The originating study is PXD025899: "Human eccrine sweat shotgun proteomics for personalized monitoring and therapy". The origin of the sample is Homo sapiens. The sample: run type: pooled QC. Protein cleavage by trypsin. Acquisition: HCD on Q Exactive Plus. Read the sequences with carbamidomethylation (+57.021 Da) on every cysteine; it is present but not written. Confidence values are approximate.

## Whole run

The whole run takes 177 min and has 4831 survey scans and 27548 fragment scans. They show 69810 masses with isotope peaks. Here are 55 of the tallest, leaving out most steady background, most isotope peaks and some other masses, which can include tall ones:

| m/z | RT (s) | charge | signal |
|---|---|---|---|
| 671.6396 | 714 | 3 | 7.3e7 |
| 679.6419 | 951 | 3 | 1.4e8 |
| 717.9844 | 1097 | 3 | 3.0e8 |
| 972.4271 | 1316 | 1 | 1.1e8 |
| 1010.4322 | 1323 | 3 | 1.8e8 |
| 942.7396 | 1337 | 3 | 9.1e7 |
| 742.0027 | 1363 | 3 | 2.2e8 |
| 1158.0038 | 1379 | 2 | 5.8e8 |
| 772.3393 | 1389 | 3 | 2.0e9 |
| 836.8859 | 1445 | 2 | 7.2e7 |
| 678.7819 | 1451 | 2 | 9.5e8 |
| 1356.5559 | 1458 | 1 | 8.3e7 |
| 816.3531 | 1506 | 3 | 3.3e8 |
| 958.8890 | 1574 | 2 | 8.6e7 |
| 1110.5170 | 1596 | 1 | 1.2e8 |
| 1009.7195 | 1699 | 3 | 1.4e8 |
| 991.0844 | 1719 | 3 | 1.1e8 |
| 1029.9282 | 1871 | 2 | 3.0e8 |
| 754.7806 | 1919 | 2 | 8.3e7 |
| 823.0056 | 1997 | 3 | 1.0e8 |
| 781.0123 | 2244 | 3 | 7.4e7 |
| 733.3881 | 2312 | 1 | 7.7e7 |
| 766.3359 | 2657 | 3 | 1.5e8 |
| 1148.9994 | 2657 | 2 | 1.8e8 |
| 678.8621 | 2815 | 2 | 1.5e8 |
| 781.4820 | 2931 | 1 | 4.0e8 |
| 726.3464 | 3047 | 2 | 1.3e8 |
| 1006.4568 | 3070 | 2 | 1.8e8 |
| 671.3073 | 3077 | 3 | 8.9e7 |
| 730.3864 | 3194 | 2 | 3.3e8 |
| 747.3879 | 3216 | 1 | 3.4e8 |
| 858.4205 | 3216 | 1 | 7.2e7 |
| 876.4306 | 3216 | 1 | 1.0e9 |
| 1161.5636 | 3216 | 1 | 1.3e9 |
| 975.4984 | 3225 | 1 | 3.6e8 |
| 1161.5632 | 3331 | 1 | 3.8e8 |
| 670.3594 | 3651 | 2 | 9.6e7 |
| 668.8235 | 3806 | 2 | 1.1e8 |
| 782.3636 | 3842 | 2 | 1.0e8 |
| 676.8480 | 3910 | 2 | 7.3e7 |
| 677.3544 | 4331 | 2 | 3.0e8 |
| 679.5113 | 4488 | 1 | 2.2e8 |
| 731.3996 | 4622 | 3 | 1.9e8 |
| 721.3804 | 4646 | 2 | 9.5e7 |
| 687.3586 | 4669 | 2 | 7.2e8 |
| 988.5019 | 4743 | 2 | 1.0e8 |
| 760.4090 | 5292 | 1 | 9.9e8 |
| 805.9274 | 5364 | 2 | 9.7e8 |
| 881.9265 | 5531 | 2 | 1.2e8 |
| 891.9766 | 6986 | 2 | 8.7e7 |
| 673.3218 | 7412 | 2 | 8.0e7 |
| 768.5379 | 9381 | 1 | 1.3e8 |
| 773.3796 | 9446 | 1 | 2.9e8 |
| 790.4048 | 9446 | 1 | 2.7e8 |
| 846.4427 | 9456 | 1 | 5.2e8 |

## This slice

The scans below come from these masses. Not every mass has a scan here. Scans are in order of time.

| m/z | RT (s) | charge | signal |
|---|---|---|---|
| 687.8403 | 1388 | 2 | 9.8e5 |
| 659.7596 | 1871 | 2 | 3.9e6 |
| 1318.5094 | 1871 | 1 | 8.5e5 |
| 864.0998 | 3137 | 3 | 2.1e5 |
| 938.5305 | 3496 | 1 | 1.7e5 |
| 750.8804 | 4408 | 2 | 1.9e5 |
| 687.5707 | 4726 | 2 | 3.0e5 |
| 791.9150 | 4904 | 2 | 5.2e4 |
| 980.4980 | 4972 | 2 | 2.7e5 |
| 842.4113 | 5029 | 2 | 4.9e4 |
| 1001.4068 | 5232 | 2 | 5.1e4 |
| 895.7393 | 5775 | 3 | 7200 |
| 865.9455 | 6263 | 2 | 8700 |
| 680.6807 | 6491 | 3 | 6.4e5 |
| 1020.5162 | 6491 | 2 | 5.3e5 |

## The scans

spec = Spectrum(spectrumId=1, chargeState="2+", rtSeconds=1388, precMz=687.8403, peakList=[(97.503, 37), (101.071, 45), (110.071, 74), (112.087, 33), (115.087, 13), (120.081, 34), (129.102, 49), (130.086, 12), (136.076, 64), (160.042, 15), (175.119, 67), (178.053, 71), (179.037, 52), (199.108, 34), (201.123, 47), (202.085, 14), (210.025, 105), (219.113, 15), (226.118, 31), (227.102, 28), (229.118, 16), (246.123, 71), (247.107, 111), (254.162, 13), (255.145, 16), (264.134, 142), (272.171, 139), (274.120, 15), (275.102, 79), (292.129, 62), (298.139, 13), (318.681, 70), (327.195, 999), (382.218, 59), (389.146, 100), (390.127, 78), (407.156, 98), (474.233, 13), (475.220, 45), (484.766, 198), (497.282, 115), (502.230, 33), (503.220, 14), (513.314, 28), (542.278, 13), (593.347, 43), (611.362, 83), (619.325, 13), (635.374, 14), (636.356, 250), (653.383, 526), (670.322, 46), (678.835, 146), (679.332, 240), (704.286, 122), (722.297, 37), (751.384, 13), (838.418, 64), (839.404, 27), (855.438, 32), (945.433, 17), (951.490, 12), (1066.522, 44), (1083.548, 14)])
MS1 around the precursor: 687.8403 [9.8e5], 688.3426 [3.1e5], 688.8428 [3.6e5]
Candidate: QYDISDPQRPR
Chance of being right: 99%
Not ruled out: none
Fragment assignments: 101.07 is a1 | 112.09 is R-NH3 immonium | 136.08 is Y immonium | 175.12 is y1 | 201.12 is int(IS) | 226.12 is int(PQ) | 229.12 is int(DI) | 254.16 is y2-H2O | 255.15 is y2-NH3 | 264.13 is a2 | 272.17 is y2 | 274.12 is b2-H2O | 275.10 is b2-NH3 | 292.13 is b2 | 318.68 is y5-NH3++ | 327.20 is y5++ | 382.22 is int(PQR) | 389.15 is b3-H2O | 390.13 is b3-NH3 | 407.16 is b3 | 484.77 is y8++ | 502.23 is b4-H2O | 542.28 is y9++ | 636.36 is y5-NH3 | 653.38 is y5 | 678.84 is precursor-H2O++ | 679.33 is precursor-NH3++ | 704.29 is b6-H2O | 722.30 is b6 | 751.38 is y6-NH3 | 838.42 is y7-NH3 | 855.44 is y7 | 1066.52 is y9-NH3 | 1083.55 is y9

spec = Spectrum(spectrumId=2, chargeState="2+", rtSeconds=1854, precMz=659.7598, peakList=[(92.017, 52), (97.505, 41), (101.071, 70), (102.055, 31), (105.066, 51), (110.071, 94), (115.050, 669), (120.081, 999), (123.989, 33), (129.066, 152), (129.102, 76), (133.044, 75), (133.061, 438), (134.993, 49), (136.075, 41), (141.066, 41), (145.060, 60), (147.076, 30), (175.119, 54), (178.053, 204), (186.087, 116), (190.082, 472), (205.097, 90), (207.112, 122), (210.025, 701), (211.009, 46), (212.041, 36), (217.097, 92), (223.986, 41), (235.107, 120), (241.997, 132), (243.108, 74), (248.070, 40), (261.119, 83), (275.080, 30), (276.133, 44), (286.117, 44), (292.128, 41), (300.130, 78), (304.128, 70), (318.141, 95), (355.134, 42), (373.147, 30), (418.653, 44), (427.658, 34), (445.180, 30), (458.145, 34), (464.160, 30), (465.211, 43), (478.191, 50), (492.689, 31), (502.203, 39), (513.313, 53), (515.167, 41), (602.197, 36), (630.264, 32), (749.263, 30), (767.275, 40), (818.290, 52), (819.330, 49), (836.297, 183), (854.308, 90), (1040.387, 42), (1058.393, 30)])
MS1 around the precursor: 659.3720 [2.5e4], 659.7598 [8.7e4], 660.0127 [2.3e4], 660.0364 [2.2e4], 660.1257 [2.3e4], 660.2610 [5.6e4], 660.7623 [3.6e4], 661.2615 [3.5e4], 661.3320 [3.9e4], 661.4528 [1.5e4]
Candidate: FSSCGGGGGSFGAGGG
Chance of being right: 90%
Not ruled out: none
Fragment assignments: 101.07 is int(GA-CO) | 115.05 is y2-H2O | 120.08 is F immonium | 129.07 is int(GA) | 133.04 is C(cam) immonium | 133.06 is y2 | 145.06 is int(GS) | 186.09 is int(GAG) | 190.08 is y3 | 205.10 is int(FG) | 207.11 is a2 | 217.10 is b2-H2O | 235.11 is b2 | 243.11 is y4-H2O | 248.07 is int(SC) | 261.12 is y4 | 275.08 is int(CGG) | 276.13 is int(FGA) | 292.13 is int(GSF) | 304.13 is b3-H2O | 318.14 is y5 | 464.16 is b4-H2O | 465.21 is y6 | 749.26 is b9-H2O | 767.28 is b9 | 819.33 is y12-H2O | 836.30 is b10-H2O | 854.31 is b10 | 1040.39 is b12-H2O | 1058.39 is b12

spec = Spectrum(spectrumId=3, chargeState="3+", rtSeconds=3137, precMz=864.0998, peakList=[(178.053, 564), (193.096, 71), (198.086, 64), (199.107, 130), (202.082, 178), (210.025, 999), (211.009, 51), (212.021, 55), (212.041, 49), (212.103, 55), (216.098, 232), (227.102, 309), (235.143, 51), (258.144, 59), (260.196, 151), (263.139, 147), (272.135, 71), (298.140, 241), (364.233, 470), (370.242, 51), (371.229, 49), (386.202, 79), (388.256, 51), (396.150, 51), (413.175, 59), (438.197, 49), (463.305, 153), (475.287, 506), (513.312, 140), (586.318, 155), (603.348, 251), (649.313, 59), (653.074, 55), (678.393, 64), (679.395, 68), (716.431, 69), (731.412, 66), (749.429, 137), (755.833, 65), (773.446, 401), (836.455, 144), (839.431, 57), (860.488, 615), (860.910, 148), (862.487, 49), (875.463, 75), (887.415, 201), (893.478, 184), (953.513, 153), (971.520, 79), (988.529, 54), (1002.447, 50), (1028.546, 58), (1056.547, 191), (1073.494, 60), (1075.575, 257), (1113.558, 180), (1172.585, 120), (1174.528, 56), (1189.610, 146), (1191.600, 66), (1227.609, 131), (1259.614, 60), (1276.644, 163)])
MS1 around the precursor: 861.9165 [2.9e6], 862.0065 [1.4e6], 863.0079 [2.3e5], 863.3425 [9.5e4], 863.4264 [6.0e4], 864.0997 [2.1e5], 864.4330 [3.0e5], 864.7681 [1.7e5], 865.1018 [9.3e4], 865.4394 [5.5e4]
Candidate: LLHVNTASGYGNSSNSQSGLQSQLK
Chance of being right: 99%
Not ruled out: none
Fragment assignments: 198.09 is int(NT-H2O) | 202.08 is int(NS) | 216.10 is int(NT) | 258.14 is int(SGL) | 260.20 is y2 | 364.23 is b3 | 370.24 is y3-H2O | 371.23 is y3-NH3 | 386.20 is int(VNTA) | 388.26 is y3 | 463.31 is b4 | 475.29 is y4 | 586.32 is y5-NH3 | 603.35 is y5 | 649.31 is b13-NH3++ | 678.39 is b6 | 716.43 is y6 | 731.41 is b7-H2O | 749.43 is b7 | 773.45 is y7 | 836.46 is b8 | 860.49 is y8 | 875.46 is b9-H2O | 893.48 is b9 | 971.52 is y9-NH3 | 988.53 is y9 | 1028.55 is a10 | 1056.55 is b10 | 1075.58 is y10 | 1113.56 is b11 | 1172.59 is y11-NH3 | 1189.61 is y11 | 1227.61 is b12 | 1259.61 is y12-NH3 | 1276.64 is y12

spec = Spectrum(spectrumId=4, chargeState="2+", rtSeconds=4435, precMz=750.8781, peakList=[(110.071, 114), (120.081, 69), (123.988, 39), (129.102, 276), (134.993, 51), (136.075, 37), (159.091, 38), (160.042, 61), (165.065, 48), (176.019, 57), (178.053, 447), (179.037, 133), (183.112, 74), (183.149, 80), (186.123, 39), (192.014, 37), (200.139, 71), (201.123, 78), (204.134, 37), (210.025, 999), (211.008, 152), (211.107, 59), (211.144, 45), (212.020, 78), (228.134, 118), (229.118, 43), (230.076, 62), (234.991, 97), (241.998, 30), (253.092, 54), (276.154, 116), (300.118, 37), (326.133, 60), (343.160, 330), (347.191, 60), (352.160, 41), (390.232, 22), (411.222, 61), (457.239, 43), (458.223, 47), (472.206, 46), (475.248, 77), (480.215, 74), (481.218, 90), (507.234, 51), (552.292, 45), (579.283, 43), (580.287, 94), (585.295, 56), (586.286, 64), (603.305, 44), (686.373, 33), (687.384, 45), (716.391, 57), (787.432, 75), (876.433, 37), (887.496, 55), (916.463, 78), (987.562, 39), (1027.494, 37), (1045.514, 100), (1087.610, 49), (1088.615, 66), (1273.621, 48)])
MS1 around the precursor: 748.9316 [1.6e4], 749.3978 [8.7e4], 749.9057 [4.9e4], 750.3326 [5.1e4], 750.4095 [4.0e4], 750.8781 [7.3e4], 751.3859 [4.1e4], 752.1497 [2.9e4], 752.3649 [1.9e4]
Candidate: LNDLEEALQQAKE
Chance of being right: 99%
Not ruled out: none
Fragment assignments: 200.14 is a2 | 211.11 is b2-NH3 | 228.13 is b2 | 276.15 is y2 | 326.13 is b3-NH3 | 343.16 is b3 | 347.19 is y3 | 457.24 is y4-H2O | 458.22 is y4-NH3 | 475.25 is y4 | 586.29 is y5-NH3 | 603.31 is y5 | 716.39 is y6 | 787.43 is y7 | 916.46 is y8 | 1027.49 is y9-H2O | 1045.51 is y9 | 1273.62 is y11

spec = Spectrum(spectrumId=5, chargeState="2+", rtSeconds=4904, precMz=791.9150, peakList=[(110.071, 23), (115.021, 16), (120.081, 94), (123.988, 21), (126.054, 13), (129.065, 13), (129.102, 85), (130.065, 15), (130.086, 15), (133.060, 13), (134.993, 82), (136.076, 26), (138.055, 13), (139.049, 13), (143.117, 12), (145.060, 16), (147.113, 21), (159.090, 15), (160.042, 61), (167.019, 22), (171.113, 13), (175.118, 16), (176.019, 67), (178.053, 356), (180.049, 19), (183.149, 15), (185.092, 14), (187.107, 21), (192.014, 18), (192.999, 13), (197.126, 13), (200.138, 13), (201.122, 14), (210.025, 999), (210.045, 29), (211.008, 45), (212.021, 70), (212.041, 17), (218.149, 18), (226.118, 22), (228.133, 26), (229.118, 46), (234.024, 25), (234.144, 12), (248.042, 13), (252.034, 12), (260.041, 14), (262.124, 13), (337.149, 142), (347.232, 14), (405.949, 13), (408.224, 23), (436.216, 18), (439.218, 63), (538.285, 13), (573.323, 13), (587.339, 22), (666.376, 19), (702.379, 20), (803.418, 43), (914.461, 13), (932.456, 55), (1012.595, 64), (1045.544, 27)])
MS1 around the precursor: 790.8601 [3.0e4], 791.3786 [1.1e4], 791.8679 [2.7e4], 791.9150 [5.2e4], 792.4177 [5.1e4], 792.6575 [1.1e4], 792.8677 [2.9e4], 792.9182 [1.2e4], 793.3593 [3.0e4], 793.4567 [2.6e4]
Candidate: [Gln->pyro-Glu]-QVIDVLETDKHFR
Chance of being right: 90%
Not ruled out: none
Fragment assignments: 110.07 is H immonium | 120.08 is F immonium | 175.12 is y1 | 439.22 is b4 | 538.29 is b5 | 587.34 is y4 | 803.42 is y6 | 932.46 is y7 | 1045.54 is y8

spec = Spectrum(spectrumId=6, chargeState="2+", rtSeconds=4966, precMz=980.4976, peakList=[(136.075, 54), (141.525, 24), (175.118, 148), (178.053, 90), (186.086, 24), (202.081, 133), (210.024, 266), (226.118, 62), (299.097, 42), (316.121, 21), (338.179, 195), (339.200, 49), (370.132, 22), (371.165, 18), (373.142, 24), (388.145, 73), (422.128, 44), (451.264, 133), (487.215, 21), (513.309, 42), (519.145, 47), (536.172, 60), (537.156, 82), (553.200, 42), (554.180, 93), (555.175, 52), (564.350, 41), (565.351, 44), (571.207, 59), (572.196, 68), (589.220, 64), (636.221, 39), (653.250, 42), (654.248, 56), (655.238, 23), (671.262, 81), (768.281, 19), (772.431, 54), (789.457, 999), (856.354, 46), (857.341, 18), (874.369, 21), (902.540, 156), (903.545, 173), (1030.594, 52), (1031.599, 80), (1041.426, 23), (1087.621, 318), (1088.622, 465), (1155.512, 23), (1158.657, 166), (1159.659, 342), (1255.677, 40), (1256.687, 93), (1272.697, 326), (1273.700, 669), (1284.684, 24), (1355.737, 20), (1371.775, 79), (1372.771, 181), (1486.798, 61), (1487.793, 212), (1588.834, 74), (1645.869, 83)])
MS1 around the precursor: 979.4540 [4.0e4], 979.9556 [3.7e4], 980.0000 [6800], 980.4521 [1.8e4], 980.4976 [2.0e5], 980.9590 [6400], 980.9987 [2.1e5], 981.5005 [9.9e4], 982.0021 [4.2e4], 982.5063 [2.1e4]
Candidate: SNNGTDVNAGQIPQLLYR
Chance of being right: 99%
Not ruled out: none
Fragment assignments: 136.08 is Y immonium | 175.12 is y1 | 186.09 is int(NA) | 202.08 is b2 | 226.12 is int(PQ) | 299.10 is b3-NH3 | 316.12 is b3 | 338.18 is y2 | 339.20 is int(QIP) | 371.17 is int(NAGQ) | 373.14 is b4 | 388.15 is int(NGTD) | 451.26 is y3 | 564.35 is y4 | 571.21 is b6-H2O | 572.20 is b6-NH3 | 589.22 is b6 | 671.26 is b7-NH3 | 772.43 is y6-NH3 | 789.46 is y6 | 902.54 is y7 | 903.55 is y7 isotope | 1030.59 is y8 | 1041.43 is b11-NH3 | 1087.62 is y9 | 1158.66 is y10 | 1255.68 is y11-NH3 | 1272.70 is y11 | 1371.78 is y12 | 1486.80 is y13

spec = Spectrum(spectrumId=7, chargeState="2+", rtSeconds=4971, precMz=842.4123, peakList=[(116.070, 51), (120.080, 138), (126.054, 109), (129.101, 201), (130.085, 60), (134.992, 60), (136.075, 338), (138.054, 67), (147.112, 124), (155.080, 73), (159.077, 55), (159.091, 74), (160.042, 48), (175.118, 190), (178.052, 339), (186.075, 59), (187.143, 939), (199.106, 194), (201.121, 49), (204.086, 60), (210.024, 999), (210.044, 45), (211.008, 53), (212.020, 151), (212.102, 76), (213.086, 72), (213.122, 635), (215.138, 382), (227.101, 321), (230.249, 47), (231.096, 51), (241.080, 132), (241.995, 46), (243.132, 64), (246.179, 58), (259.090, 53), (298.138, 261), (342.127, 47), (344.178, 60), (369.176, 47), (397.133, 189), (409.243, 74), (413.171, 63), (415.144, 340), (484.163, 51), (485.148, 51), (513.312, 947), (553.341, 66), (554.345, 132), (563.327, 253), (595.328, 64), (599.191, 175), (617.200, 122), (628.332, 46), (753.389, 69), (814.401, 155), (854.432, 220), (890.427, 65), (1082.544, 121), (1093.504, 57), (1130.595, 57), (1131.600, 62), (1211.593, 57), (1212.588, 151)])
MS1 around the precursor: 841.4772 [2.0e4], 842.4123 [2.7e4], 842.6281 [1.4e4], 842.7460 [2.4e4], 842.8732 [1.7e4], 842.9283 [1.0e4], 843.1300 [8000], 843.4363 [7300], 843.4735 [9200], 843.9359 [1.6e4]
Candidate: TLEEEDITGTWYVK
Chance of being right: 99%
Not ruled out: none
Fragment assignments: 129.10 is y1-H2O | 130.09 is y1-NH3 | 136.08 is Y immonium | 147.11 is y1 | 159.09 is W immonium | 187.14 is a2 | 215.14 is b2 | 246.18 is y2 | 344.18 is b3 | 409.24 is y3 | 595.33 is y4 | 753.39 is y6 | 854.43 is y7 | 1082.54 is y9 | 1211.59 is y10

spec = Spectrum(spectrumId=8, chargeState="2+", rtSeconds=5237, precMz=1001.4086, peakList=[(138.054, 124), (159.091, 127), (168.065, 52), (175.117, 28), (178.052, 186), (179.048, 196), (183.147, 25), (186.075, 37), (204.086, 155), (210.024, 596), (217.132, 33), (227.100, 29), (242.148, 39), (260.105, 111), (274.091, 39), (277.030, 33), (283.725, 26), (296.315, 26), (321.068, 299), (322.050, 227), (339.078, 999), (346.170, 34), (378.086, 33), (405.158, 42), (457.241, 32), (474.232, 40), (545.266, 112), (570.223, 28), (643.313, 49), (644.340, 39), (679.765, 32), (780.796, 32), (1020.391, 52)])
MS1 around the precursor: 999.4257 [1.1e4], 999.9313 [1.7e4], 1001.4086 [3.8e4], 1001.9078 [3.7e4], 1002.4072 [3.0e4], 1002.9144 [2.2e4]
Candidate: LQSGAWGCCPFTQAVCC
Chance of being right: 90%
Not ruled out: none
Fragment assignments: 159.09 is W immonium | 179.05 is y1 | 242.15 is b2 | 321.07 is y2-H2O | 339.08 is y2 | 378.09 is int(GCC) | 405.16 is int(CPF) | 457.24 is b5 | 474.23 is int(PFTQ) | 545.27 is int(PFTQA) | 643.31 is b6 | 1020.39 is b9

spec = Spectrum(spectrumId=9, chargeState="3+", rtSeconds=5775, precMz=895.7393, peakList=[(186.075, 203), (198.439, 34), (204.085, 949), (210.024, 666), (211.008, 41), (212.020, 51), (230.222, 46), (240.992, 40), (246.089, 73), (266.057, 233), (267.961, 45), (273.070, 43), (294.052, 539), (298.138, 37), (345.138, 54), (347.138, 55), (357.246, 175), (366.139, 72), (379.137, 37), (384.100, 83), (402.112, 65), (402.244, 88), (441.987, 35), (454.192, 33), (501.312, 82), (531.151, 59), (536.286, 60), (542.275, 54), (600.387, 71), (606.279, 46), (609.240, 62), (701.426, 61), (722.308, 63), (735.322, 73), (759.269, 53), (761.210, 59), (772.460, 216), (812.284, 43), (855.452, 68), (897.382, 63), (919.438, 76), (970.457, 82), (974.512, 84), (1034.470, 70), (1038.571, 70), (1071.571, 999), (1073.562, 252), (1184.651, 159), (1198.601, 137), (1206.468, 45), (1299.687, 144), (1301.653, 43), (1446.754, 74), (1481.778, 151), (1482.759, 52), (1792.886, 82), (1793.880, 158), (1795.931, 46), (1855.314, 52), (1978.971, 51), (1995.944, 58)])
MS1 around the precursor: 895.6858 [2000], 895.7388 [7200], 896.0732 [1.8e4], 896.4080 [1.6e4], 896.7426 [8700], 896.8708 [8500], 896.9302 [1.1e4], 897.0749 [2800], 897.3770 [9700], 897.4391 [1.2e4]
Candidate: N[Glycan:HexNAc2Hex3]MTFDLPSDATVVLNR
Chance of being right: 90%
Not ruled out: none
Fragment assignments: 186.08 is oxonium HexNAc-H2O | 204.09 is oxonium HexNAc | 246.09 is b2 | 347.14 is b3 | 366.14 is oxonium HexHexNAc | 402.24 is y3 | 501.31 is y4 | 536.29 is y10++ | 600.39 is y5 | 609.24 is b5 | 701.43 is y6 | 722.31 is b6 | 772.46 is y7 | 974.51 is y9 | 1071.57 is y10 | 1184.65 is y11 | 1299.69 is y12 | 1446.75 is y13 | 1792.89 is Y0 | 1793.88 is Y0 isotope | 1995.94 is Y1

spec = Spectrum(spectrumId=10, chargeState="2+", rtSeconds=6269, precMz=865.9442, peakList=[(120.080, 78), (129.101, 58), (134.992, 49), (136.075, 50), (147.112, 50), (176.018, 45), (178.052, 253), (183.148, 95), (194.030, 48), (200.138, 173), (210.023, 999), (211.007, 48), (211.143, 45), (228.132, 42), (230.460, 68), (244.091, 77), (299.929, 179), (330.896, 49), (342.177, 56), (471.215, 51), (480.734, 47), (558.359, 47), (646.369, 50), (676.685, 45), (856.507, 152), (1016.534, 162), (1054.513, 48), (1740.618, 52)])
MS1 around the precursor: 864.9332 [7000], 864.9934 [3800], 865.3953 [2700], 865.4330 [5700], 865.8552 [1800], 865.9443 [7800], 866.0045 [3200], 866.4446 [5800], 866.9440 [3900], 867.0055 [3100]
Candidate: NLNEMLCPIIASEVK
Chance of being right: 99%
Not ruled out: none
Fragment assignments: 129.10 is y1-H2O | 147.11 is y1 | 200.14 is a2 | 228.13 is b2 | 342.18 is b3 | 471.22 is b4 | 646.37 is y6 | 856.51 is y8 | 1016.53 is y9

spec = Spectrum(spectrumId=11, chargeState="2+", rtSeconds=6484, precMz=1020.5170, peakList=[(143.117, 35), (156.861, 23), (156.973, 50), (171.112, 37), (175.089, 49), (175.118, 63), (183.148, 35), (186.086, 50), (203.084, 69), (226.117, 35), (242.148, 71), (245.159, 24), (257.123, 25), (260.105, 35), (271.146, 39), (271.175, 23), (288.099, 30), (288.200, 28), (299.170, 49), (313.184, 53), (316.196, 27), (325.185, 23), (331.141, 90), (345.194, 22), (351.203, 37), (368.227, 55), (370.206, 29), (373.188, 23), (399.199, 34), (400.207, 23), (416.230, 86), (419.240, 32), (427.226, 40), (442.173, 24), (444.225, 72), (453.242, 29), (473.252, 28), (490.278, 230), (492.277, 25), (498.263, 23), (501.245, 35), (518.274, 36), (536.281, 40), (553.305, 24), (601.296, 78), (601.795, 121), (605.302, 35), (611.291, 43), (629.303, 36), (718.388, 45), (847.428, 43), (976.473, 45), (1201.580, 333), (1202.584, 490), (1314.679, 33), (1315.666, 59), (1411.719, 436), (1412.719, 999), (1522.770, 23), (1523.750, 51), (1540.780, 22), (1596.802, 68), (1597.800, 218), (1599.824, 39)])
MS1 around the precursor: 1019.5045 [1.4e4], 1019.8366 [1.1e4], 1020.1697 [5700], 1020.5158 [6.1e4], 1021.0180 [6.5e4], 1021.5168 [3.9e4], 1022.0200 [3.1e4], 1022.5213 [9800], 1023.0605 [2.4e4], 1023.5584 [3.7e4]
Candidate: AMAGLGQPLPQEELDAMIR
Chance of being right: 99%
Not ruled out: none
Fragment assignments: 175.09 is a2 | 175.12 is y1 | 203.08 is b2 | 242.15 is int(AGL) | 260.11 is int(MAG) | 271.18 is y2-NH3 | 288.20 is y2 | 299.17 is int(LGQ) | 331.14 is b4 | 373.19 is int(MAGL) | 416.23 is a5 | 419.24 is y3 | 444.23 is b5 | 473.25 is y4-NH3 | 490.28 is y4 | 501.25 is b6 | 601.30 is y10++ | 605.30 is y5 | 611.29 is b7-H2O | 629.30 is b7 | 718.39 is y6 | 847.43 is y7 | 976.47 is y8 | 1201.58 is y10 | 1202.58 is y10 isotope | 1314.68 is y11 | 1411.72 is y12 | 1596.80 is y14

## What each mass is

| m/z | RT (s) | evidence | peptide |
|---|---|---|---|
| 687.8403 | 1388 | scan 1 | QYDISDPQRPR |
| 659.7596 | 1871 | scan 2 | FSSCGGGGGSFGAGGG |
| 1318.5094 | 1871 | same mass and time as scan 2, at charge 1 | FSSCGGGGGSFGAGGG |
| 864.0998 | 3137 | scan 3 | LLHVNTASGYGNSSNSQSGLQSQLK |
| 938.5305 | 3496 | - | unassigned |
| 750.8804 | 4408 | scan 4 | LNDLEEALQQAKE |
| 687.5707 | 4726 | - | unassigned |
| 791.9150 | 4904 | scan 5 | [Gln->pyro-Glu]-QVIDVLETDKHFR |
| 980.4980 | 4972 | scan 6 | SNNGTDVNAGQIPQLLYR |
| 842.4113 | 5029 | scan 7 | TLEEEDITGTWYVK |
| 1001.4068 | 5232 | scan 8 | LQSGAWGCCPFTQAVCC |
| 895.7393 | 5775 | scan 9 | N[Glycan:HexNAc2Hex3]MTFDLPSDATVVLNR |
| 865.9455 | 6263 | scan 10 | NLNEMLCPIIASEVK |
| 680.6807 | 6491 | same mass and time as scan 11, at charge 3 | AMAGLGQPLPQEELDAMIR |
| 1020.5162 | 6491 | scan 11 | AMAGLGQPLPQEELDAMIR |